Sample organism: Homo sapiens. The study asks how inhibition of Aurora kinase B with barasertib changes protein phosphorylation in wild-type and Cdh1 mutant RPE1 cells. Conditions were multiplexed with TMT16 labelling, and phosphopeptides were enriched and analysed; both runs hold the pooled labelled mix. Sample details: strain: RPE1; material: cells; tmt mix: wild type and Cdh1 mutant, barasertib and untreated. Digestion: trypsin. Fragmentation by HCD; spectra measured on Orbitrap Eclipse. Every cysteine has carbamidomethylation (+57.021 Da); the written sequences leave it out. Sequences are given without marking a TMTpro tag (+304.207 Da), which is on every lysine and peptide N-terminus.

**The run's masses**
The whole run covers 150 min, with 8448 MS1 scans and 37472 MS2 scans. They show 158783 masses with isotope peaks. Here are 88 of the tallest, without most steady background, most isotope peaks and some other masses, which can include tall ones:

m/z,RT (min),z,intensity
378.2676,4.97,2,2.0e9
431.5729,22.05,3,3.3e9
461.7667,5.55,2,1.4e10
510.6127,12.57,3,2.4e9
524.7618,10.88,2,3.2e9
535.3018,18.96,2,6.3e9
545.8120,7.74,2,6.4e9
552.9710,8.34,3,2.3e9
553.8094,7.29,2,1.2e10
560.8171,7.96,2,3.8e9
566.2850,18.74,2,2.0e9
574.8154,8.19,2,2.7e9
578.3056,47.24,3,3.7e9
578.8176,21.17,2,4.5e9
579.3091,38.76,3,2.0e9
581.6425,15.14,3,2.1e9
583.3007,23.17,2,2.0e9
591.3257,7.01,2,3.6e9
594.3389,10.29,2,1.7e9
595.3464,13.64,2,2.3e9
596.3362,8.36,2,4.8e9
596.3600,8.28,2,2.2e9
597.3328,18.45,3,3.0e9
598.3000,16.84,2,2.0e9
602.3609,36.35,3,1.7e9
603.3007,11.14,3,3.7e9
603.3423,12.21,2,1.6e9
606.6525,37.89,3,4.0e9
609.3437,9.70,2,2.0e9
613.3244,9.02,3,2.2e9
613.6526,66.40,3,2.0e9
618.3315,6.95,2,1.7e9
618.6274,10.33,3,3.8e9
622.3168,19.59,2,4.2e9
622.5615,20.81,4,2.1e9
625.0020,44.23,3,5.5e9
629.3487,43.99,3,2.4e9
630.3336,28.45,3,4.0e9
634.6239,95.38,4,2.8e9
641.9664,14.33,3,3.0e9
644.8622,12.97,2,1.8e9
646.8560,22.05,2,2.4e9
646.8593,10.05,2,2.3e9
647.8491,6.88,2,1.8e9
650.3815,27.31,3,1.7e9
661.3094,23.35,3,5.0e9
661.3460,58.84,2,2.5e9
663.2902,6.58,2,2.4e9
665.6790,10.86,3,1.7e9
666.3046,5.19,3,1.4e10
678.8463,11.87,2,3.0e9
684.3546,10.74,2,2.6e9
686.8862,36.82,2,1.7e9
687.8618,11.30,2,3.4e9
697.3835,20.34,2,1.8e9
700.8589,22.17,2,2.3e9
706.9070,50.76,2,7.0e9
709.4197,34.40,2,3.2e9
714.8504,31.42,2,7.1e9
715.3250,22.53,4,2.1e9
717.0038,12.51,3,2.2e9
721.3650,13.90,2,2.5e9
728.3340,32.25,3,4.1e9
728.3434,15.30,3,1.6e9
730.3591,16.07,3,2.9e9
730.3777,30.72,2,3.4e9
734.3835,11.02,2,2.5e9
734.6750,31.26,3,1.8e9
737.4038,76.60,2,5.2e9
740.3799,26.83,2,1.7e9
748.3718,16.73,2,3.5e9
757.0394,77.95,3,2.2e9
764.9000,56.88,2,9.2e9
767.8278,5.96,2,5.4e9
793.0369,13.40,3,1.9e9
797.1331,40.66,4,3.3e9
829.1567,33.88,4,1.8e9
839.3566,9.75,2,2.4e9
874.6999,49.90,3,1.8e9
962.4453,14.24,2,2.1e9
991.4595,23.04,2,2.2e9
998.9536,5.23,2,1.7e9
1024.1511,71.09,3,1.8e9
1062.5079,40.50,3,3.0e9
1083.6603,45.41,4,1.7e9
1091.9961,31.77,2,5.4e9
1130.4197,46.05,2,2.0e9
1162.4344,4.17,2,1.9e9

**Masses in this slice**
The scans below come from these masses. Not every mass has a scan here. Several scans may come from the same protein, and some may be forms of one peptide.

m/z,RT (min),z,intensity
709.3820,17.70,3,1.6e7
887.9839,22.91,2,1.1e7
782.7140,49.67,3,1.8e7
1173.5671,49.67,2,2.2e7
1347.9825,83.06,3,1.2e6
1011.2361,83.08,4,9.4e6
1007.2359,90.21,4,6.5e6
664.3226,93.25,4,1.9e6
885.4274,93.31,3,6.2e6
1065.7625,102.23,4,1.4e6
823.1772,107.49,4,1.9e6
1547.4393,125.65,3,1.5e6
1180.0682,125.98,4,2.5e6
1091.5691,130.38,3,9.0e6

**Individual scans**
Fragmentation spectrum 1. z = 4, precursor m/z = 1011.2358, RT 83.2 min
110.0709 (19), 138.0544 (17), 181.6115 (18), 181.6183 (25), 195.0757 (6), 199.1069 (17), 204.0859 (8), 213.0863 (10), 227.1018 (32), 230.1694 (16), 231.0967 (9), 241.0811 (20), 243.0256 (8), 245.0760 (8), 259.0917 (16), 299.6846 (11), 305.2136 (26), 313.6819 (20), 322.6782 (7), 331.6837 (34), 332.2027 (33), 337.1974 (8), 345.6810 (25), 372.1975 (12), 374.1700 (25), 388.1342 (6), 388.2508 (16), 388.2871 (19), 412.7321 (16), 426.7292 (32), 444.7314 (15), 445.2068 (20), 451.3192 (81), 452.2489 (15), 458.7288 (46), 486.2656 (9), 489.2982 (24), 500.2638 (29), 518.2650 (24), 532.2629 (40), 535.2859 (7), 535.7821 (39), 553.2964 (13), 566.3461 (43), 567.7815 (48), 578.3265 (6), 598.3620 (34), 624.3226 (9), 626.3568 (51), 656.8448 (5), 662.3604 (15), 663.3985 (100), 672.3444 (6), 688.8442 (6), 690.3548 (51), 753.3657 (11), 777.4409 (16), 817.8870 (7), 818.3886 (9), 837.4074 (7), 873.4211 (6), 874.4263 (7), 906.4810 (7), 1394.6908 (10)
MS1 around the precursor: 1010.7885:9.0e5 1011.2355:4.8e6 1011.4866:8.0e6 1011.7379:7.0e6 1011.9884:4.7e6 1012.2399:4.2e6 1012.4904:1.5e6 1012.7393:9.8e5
Marked peaks: 663.3985: y3 | 451.3192: y1 | 626.3568: b3-CH4SO | 690.3548: b3 | 567.7815: b7 2+ | 458.7288: b5 2+ | 566.3461: y2 | 532.2629: b6 2+ | 332.2027: y3 2+ | 227.1018: internal PE | 305.2136: intact tag | 345.6810: b3 2+ | 374.1700: internal PEF | 489.2982: b2-CH4SO | 518.2650: y6 2+ | 241.0811: internal EE-H2O | 445.2068: internal PEFA | 110.0709: imm H | 199.1069: internal PE-CO | 259.0917: internal EE | 777.4409: y4 | 452.2489: b1 | 662.3604: a3 | 553.2964: b2 | 753.3657: b10 2+ | 213.0863: internal PD | 231.0967: internal EE-CO | 624.3226: b8 2+ | 818.3886: b11 2+ isotope | 245.0760: internal DE | 535.2859: b2-H2O | 874.4263: b12 2+ | 817.8870: b11 2+ | 906.4810: y5 | 688.8442: b9 2+ | 388.1342: internal EEE | 672.3444: b3-H2O | 873.4211: y12-H2O 2+
Candidate: M(ox)THPEFAIEEELPRT(ph)PLLDEEEEENPDK
Conf.: 99%

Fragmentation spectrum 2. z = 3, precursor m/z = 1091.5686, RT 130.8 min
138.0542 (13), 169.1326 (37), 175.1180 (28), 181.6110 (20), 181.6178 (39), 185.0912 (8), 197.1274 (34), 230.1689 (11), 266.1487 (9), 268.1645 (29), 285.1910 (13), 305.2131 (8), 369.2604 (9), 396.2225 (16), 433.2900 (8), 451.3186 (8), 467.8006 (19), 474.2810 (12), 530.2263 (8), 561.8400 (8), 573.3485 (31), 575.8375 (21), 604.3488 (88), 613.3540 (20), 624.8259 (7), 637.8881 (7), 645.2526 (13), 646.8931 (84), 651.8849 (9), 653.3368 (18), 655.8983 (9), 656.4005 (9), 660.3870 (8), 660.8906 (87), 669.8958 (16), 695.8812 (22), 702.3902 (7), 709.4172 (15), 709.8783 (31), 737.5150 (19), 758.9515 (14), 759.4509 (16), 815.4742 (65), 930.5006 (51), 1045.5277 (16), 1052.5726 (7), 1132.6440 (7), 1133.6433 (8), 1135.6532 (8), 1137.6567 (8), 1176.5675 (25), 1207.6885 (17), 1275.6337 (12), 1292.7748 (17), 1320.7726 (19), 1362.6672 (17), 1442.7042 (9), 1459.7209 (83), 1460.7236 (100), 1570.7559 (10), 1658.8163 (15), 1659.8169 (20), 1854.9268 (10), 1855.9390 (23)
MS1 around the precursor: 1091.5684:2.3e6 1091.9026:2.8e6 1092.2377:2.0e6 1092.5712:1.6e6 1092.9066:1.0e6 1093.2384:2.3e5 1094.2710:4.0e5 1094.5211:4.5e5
Marked peaks: 1460.7236: y12 isotope | 604.3488: b6-H3PO4 2+ | 660.8906: b7-H3PO4 2+ | 1459.7209: y12 | 815.4742: y6 | 930.5006: y7 | 169.1326: internal PV-CO | 197.1274: internal PV | 573.3485: y4 | 709.8783: b7 2+ | 268.1645: internal GIP | 175.1180: y1 | 1176.5675: y9 | 575.8375: b5-H3PO4 2+ | 1659.8169: y14 isotope | 1320.7726: b7-H3PO4 | 467.8006: b3-H3PO4 2+ | 737.5150: b1 | 653.3368: b6 2+ | 1207.6885: b6-H3PO4 | 1362.6672: y11 | 759.4509: b9-H3PO4 2+ isotope | 1045.5277: y8 | 396.2225: internal PVAQ | 709.4172: b8-H3PO4 2+ | 1658.8163: y14 | 758.9515: b9-H3PO4 2+ | 645.2526: internal PSVMDD | 474.2810: y3 | 1275.6337: y10 | 1570.7559: y13-NH3 | 1854.9268: y16 | 369.2604: b1 2+ | 1442.7042: y12-NH3 | 433.2900: b2 2+ | 305.2131: intact tag | 185.0912: internal PS | 530.2263: internal PSVMD | 624.8259: b5 2+ | 702.3902: y5
Candidate: KQS(ph)SEGIPVAQPSVMDDIEVWLR
Conf.: 95%

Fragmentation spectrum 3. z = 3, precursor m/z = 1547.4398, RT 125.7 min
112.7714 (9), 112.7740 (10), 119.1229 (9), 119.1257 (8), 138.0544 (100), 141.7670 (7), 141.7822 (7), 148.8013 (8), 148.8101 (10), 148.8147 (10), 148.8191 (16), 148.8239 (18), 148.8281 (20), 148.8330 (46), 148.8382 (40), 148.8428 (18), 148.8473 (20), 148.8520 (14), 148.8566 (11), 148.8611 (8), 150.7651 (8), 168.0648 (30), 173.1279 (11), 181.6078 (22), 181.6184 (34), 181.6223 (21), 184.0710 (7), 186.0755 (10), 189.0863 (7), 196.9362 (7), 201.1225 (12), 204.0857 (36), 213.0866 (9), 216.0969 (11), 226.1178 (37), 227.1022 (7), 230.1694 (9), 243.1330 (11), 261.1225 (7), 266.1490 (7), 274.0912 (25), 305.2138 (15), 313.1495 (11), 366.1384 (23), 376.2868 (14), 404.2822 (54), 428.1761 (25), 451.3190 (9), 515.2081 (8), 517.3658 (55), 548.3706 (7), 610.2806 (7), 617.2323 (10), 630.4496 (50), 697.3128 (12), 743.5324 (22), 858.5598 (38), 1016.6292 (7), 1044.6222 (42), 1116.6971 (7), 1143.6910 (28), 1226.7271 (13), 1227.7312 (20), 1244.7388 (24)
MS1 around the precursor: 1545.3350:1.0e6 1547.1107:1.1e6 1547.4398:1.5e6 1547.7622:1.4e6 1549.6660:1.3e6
Marked peaks: 517.3658: b2 | 404.2822: b1 | 630.4496: b3 | 1044.6222: b7 | 858.5598: b5 | 1143.6910: b8 | 428.1761: internal PQSD | 1244.7388: b9 | 743.5324: b4 | 1227.7312: b9-H2O isotope | 305.2138: intact tag | 376.2868: a1 | 1226.7271: b9-H2O | 313.1495: internal PQS | 515.2081: internal PQSDS | 1016.6292: a7
Candidate: VLLLDGEVTPYANTNNNAVDCNQVQLPQSDSSLQSLETSV with an M+3 precursor
Conf.: 55%

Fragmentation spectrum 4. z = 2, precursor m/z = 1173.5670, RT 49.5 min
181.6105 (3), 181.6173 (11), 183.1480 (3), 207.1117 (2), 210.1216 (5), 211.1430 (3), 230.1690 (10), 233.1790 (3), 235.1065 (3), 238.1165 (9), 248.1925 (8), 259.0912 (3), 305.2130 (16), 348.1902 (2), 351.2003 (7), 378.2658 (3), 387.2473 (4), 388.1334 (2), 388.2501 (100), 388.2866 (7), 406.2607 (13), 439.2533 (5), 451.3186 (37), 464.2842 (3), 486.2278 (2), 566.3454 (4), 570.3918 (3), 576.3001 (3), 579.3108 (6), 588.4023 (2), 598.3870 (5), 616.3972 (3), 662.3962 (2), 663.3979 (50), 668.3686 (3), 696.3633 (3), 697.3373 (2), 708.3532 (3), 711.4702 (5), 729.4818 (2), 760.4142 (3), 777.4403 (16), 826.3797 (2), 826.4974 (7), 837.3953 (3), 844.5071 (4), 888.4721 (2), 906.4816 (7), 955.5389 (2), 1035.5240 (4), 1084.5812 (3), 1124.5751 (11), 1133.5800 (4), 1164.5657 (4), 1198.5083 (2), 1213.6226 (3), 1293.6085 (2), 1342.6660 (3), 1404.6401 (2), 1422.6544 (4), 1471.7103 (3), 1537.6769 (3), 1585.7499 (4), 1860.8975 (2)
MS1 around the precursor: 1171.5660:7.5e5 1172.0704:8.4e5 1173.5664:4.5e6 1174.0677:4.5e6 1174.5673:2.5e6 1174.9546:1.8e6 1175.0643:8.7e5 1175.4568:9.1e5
Compared with scan 1, this peptide measures about 1695.79 Da lighter. Shared peaks include scan 1's y1, y2, y3, y4 and y5.
Marked peaks: 663.3979: y3 | 451.3186: y1 | 777.4403: y4 | 305.2130: intact tag | 1124.5751: prec-H3PO4 2+ | 826.4974: b5-H3PO4 | 906.4816: y5 | 598.3870: b3-H3PO4 | 711.4702: b4-H3PO4 | 439.2533: internal PLLD | 566.3454: y2 | 1164.5657: y7 | 1035.5240: y6 | 1422.6544: y9 | 1585.7499: b11-H3PO4 | 696.3633: b3 | 1213.6226: b8-H3PO4 | 211.1430: internal PL | 668.3686: a3 | 760.4142: y4-NH3 | 1342.6660: b9-H3PO4 | 183.1480: internal PL-CO | 259.0912: internal EE | 1471.7103: b10-H3PO4 | 1537.6769: y10 | 1084.5812: b7-H3PO4 | 1293.6085: y8 | 888.4721: y5-H2O | 486.2278: b1 | 697.3373: internal PLLDEE | 1404.6401: y9-H2O | 1860.8975: y13 | 955.5389: b6-H3PO4 | 388.1334: internal EEE
Candidate: T(ph)PLLDEEEEENPDK
Conf.: 99%

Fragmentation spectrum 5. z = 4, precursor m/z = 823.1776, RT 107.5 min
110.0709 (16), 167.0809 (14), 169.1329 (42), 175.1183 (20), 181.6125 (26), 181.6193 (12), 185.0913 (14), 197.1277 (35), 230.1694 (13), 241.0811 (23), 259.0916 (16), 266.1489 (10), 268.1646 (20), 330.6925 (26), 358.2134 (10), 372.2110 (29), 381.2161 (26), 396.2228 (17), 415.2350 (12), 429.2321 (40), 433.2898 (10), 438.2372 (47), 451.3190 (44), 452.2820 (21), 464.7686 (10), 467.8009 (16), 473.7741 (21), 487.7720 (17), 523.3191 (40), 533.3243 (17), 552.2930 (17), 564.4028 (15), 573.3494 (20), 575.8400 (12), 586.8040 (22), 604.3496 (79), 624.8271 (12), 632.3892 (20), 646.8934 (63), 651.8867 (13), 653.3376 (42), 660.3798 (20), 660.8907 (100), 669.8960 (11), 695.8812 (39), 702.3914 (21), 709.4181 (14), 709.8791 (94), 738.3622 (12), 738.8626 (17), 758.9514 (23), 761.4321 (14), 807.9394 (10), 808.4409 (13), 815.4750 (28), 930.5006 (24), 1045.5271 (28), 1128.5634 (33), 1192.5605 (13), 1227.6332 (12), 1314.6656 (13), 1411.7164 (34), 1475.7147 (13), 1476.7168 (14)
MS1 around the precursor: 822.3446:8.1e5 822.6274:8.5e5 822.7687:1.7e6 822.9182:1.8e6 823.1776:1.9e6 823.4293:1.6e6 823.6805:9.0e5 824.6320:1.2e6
Marked peaks: 660.8907: b7-H3PO4 2+ | 709.8791: b7 2+ | 604.3496: b6-H3PO4 2+ | 653.3376: b6 2+ | 1411.7164: y12-CH4SO | 1128.5634: y9-CH4SO | 815.4750: y6 | 1045.5271: y8 | 930.5006: y7 | 758.9514: b9-H3PO4 2+ | 702.3914: y5 | 175.1183: y1 | 268.1646: internal GIP | 573.3494: y4 | 396.2228: internal PVAQ | 738.8626: y12 2+ isotope | 467.8009: b3-H3PO4 2+ | 1476.7168: y12 isotope | 709.4181: b8-H3PO4 2+ | 1192.5605: y9 | 1314.6656: y11-CH4SO | 1475.7147: y12 | 808.4409: b9 2+ isotope | 624.8271: b5 2+ | 575.8400: b5-H3PO4 2+ | 738.3622: y12 2+ | 1227.6332: y10-CH4SO | 807.9394: b9 2+ | 433.2898: b2 2+
Candidate: KQS(ph)SEGIPVAQPSVM(ox)DDIEVWLR with an M+1 precursor
Conf.: 90%
Alternatives: KQSS(ph)EGIPVAQPSVM(ox)DDIEVWLR with an M+1 precursor (confidence 10%)
The site of the modification is ambiguous.

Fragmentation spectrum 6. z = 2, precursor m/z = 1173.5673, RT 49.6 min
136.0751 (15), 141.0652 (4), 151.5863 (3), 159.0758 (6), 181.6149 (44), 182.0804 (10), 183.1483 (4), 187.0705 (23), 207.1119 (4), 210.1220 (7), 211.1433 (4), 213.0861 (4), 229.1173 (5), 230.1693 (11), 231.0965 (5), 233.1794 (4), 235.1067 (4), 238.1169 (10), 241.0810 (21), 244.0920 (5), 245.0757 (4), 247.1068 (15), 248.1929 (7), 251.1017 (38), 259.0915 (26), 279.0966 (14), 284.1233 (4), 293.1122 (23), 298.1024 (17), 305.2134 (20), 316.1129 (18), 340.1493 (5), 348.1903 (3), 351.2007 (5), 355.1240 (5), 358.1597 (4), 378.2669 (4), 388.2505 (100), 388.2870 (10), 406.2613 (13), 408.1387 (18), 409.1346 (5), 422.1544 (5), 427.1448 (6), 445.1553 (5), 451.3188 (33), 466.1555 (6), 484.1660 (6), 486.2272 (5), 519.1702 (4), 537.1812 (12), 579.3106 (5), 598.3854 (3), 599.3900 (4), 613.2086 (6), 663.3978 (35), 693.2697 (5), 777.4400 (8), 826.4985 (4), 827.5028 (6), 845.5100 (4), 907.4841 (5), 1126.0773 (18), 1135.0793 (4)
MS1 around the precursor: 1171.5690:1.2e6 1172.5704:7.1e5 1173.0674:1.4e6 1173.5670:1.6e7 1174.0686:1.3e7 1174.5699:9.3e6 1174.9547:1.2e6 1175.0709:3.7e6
The same precursor as scan 4 and at about the same time. Recurring here: scan 4's b1, y1, y3 and y4.
Marked peaks: 663.3978: y3 | 451.3188: y1 | 305.2134: intact tag | 777.4400: y4 | 486.2272: b1 | 826.4985: b5-H3PO4 | 598.3854: b3-H3PO4
Candidate: T(ph)PLLDEEEEENPDK
Conf.: 90%

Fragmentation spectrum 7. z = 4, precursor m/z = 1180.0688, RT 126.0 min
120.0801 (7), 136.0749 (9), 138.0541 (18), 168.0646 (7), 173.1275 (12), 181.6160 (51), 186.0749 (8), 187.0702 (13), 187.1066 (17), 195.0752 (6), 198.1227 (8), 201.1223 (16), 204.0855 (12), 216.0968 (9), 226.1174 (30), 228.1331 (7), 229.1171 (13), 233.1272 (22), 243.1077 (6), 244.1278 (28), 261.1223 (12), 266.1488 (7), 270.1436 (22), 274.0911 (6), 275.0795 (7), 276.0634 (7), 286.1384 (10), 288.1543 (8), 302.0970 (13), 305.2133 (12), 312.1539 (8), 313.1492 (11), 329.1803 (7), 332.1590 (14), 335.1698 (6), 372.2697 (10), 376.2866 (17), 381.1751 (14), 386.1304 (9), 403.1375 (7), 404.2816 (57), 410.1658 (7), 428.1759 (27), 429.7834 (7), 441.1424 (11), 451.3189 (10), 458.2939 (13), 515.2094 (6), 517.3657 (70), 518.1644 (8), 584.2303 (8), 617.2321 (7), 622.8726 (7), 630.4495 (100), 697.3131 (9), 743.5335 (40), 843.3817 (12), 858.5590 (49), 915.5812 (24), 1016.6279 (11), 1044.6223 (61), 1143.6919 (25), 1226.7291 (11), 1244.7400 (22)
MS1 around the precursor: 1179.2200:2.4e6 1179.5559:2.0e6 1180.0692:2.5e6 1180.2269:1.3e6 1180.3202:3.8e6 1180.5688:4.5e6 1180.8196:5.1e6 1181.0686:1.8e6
Marked peaks: 630.4495: b3 | 517.3657: b2 | 1044.6223: b7 | 404.2816: b1 | 858.5590: b5 | 743.5335: b4 | 226.1174: internal PQ | 428.1759: internal PQSD | 1143.6919: b8 | 915.5812: b6 | 1244.7400: b9 | 233.1272: internal PY-CO | 187.1066: y2-H3PO4 | 376.2866: a1 | 201.1223: internal VT | 332.1590: internal PYA | 187.0702: internal GE | 302.0970: internal DGE | 229.1171: internal LD | 173.1275: internal VT-CO | 305.2133: intact tag | 261.1223: internal PY | 1016.6279: a7 | 1226.7291: b9-H2O | 313.1492: internal PQS | 286.1384: internal LDG | 216.0968: internal NT | 386.1304: y3 | 136.0749: imm Y | 288.1543: y3-H3PO4 | 518.1644: internal DCNQ | 198.1227: internal PQ-CO | 276.0634: internal DC | 329.1803: internal SLQ | 228.1331: internal QV | 403.1375: internal CNQ | 275.0795: internal CN | 243.1077: internal NQ | 515.2094: internal PQSDS
Candidate: VLLLDGEVTPYANTNNNAVDCNQVQLPQSDSSLQSLETS(ph)V
Conf.: 75%
Alternatives: VLLLDGEVTPYANTNNNAVDCNQVQLPQSDSSLQSLET(ph)SV (confidence 10%)
The site of the modification is ambiguous.

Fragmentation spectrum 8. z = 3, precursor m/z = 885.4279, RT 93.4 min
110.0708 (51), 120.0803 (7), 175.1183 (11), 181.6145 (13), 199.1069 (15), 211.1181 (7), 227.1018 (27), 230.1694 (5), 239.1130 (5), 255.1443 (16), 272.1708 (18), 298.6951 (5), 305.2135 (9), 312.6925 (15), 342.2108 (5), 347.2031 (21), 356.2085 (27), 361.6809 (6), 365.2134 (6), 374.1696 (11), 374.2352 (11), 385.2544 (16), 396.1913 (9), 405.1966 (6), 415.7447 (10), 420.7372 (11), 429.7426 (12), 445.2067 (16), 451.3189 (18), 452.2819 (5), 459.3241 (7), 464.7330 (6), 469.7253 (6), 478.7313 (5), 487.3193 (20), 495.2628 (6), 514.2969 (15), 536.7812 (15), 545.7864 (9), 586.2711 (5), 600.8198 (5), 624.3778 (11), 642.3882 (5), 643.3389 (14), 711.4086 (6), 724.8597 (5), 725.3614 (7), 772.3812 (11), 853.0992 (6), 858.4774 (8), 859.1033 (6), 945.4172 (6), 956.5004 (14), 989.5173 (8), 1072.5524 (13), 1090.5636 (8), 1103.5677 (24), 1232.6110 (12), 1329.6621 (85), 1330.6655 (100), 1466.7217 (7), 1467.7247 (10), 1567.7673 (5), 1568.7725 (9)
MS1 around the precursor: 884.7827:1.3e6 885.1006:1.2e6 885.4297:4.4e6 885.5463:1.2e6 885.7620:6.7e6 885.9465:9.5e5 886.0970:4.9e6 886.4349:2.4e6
Marked peaks: 1330.6655: y11 isotope | 1329.6621: y11 | 110.0708: imm H | 227.1018: internal PE | 356.2085: b4-H3PO4 2+ | 1103.5677: y9 | 487.3193: b2-H3PO4 | 272.1708: y2 | 255.1443: y2-NH3 | 385.2544: y3 | 445.2067: internal PEFA | 199.1069: internal PE-CO | 312.6925: b3-H3PO4 2+ | 514.2969: y4 | 643.3389: y5 | 956.5004: y8 | 429.7426: b5-H3PO4 2+ | 1232.6110: y10 | 374.1696: internal PEF | 175.1183: y1 | 624.3778: b3-H3PO4 | 772.3812: y6 | 1467.7247: y12 isotope | 545.7864: b7-H3PO4 2+ | 305.2135: intact tag | 1568.7725: y13 isotope | 396.1913: b4-H2O 2+ | 1090.5636: b7-H3PO4 | 858.4774: b5-H3PO4 | 989.5173: b6-H3PO4 | 1466.7217: y12 | 211.1181: internal TH-CO | 725.3614: y12-H2O 2+ isotope | 120.0803: imm F | 469.7253: b5-H2O 2+ | 711.4086: b4-H3PO4 | 495.2628: b6-H3PO4 2+ | 361.6809: b3 2+ | 405.1966: b4 2+ | 478.7313: b5 2+ | 1567.7673: y13 | 239.1130: internal TH | 724.8597: y12-H2O 2+
Candidate: S(ph)IHSFMTHPEFAIEEELPR
Conf.: 99%

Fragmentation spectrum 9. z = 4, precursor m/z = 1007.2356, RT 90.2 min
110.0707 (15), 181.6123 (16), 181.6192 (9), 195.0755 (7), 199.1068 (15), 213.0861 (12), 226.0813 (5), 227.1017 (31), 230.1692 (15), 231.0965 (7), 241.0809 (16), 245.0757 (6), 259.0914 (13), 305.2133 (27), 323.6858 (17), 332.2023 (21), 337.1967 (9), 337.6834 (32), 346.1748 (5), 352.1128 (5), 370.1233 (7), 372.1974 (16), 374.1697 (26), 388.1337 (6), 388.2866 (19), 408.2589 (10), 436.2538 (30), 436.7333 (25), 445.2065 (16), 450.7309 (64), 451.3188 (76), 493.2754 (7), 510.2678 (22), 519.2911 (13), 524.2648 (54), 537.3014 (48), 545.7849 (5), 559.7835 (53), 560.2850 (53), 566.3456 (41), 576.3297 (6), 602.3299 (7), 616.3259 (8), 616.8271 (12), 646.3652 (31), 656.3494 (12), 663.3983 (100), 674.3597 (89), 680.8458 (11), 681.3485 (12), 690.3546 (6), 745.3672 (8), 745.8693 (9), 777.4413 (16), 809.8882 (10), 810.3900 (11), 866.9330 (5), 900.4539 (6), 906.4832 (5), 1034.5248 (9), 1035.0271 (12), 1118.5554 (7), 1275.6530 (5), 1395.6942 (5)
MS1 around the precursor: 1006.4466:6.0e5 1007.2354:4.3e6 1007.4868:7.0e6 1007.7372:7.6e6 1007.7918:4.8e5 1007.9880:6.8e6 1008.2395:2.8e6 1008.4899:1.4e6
Relative to scan 1, this peptide measures about 16.00 Da lighter. The peaks in common include scan 1's y1, y2, y3, y3 2+, y4 and y5. Moved by the same mass, divided by the ion's charge: scan 1's b1 to 436.2538, b2 to 537.3014, b3 to 674.3597, b3 2+ to 337.6834, b5 2+ to 450.7309.
Marked peaks: 663.3983: y3 | 674.3597: b3 | 451.3188: y1 | 450.7309: b5 2+ | 524.2648: b6 2+ | 560.2850: b7 2+ isotope | 559.7835: b7 2+ | 537.3014: b2 | 566.3456: y2 | 337.6834: b3 2+ | 646.3652: a3 | 227.1017: internal PE | 436.2538: b1 | 305.2133: intact tag | 374.1697: internal PEF | 332.2023: y3 2+ | 323.6858: y3-NH3 2+ | 241.0809: internal EE-H2O | 445.2065: internal PEFA | 777.4413: y4 | 110.0707: imm H | 199.1068: internal PE-CO | 519.2911: b2-H2O | 259.0914: internal EE | 1035.0271: b15-H3PO4 2+ isotope | 681.3485: b9 2+ isotope | 213.0861: internal PD | 656.3494: b3-H2O | 680.8458: b9 2+ | 810.3900: b11 2+ isotope | 408.2589: a1 | 809.8882: b11 2+ | 1034.5248: b15-H3PO4 2+ | 745.8693: b10 2+ isotope | 616.3259: b8 2+ | 745.3672: b10 2+ | 370.1233: internal EEE-H2O | 1118.5554: b7 | 231.0965: internal EE-CO | 900.4539: b5 | 388.1337: internal EEE | 245.0757: internal DE | 906.4832: y5
Candidate: MTHPEFAIEEELPRT(ph)PLLDEEEEENPDK
Conf.: 99%

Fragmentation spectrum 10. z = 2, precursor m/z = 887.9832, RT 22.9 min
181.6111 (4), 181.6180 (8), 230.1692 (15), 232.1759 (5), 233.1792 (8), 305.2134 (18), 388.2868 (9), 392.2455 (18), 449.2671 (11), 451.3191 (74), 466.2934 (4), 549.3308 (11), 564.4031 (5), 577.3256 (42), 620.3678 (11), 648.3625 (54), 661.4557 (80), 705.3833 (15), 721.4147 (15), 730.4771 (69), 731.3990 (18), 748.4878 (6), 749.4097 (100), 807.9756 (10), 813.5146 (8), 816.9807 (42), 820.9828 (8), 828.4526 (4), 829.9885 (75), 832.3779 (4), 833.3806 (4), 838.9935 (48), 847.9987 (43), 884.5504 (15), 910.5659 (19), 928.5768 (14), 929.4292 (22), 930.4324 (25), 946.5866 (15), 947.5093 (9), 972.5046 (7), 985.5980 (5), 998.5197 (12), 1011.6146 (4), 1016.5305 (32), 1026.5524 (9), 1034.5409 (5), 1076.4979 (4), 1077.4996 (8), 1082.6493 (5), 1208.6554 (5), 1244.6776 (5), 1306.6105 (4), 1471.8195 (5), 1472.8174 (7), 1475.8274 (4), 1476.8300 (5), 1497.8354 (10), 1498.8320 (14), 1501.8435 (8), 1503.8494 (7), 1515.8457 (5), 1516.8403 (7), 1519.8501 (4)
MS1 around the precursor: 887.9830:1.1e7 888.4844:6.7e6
Marked peaks: 749.4097: b5 | 305.2134: intact tag | 392.2455: b1 | 731.3990: b5-H2O | 449.2671: b2 | 1026.5524: y10 | 1472.8174: b13 isotope | 1471.8195: b13 | 1244.6776: b11 | 828.4526: b6-H2O
Candidate: SGSGRPAAANAARER
Conf.: 35%

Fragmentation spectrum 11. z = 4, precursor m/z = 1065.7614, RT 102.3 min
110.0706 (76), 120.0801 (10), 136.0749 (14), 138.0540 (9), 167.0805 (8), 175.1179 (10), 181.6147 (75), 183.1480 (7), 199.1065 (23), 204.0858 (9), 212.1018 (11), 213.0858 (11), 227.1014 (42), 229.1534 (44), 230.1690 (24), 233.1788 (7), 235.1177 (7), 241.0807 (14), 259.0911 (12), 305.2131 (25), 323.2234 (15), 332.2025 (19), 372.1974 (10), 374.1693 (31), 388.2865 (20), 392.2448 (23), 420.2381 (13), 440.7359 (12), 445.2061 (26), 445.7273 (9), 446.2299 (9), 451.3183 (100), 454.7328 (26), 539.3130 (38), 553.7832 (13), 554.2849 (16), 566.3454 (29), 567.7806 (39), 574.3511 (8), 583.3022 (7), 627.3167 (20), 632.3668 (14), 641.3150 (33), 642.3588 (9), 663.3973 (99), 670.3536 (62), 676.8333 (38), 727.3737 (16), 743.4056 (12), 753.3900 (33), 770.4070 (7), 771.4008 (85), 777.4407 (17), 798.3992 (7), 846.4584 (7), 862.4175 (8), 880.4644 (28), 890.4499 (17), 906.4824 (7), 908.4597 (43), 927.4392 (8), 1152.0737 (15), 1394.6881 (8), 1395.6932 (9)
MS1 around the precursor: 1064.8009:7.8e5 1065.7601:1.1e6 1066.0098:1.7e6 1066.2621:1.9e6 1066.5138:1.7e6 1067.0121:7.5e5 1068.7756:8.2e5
Against scan 9, this peptide measures about 234.10 Da heavier. The peaks in common include scan 9's y1, y2, y3, y3 2+, y4 and y5. Shifted by that mass, divided by the ion's charge: that scan's b1 to 670.3536 (b3 here), b2 to 771.4008 (b4 here), b3 to 908.4597 (b5 here), b3 2+ to 454.7328 (b5 2+ here), b5 2+ to 567.7806 (b7 2+ here).
Marked peaks: 451.3183: y1 | 663.3973: y3 | 771.4008: b4 | 110.0706: imm H | 670.3536: b3 | 908.4597: b5 | 227.1014: internal PE | 567.7806: b7 2+ | 539.3130: b2 | 676.8333: b9 2+ | 641.3150: b8 2+ | 753.3900: b4-H2O | 374.1693: internal PEF | 566.3454: y2 | 880.4644: a5 | 454.7328: b5 2+ | 445.2061: internal PEFA | 305.2131: intact tag | 392.2448: b1 | 199.1065: internal PE-CO | 332.2025: y3 2+ | 777.4407: y4 | 890.4499: b5-H2O | 241.0807: internal EE-H2O | 743.4056: a4 | 259.0911: internal EE | 212.1018: internal NP | 213.0858: internal PD | 120.0801: imm F | 446.2299: b5-H2O 2+ isotope | 642.3588: a3 | 445.7273: b5-H2O 2+ | 862.4175: b12 2+ | 235.1177: internal HP | 906.4824: y5
Candidate: SFMTHPEFAIEEELPRT(ph)PLLDEEEEENPDK
Conf.: 90%

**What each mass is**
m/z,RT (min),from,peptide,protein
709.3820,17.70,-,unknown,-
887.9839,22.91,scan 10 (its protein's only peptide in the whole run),SGSGRPAAANAARER (only a guess),"TCF24, if the peptide is right (rests on one peptide)"
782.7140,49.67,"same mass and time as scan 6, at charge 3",T(ph)PLLDEEEEENPDK,ATP2B4
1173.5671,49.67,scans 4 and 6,T(ph)PLLDEEEEENPDK,ATP2B4
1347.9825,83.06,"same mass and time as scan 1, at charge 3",M(ox)THPEFAIEEELPRT(ph)PLLDEEEEENPDK,ATP2B4
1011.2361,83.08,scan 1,M(ox)THPEFAIEEELPRT(ph)PLLDEEEEENPDK,ATP2B4
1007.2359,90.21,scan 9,MTHPEFAIEEELPRT(ph)PLLDEEEEENPDK,ATP2B4
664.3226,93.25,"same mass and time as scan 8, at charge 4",S(ph)IHSFMTHPEFAIEEELPR,ATP2B4
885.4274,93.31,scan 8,S(ph)IHSFMTHPEFAIEEELPR,ATP2B4
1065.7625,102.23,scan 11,SFMTHPEFAIEEELPRT(ph)PLLDEEEEENPDK,ATP2B4
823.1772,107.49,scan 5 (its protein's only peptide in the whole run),KQS(ph)SEGIPVAQPSVM(ox)DDIEVWLR with an M+1 precursor (site uncertain),TOM1L2 (rests on one peptide)
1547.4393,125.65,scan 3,VLLLDGEVTPYANTNNNAVDCNQVQLPQSDSSLQSLETSV with an M+3 precursor (uncertain),"ATP2B4, if the peptide is right"
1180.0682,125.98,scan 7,VLLLDGEVTPYANTNNNAVDCNQVQLPQSDSSLQSLETS(ph)V (site uncertain),ATP2B4
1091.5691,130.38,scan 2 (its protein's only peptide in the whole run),KQS(ph)SEGIPVAQPSVMDDIEVWLR,TOM1L2 (rests on one peptide)

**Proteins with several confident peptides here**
- Scans 1, 4, 6, 7, 8, 9 and 11: 5 peptides of Plasma membrane calcium-transporting ATPase 4 (ATP2B4, P23634). These scans cover residues 1162-1194 and 1202-1241 of its 1241 residues. Scan 3 may belong here too.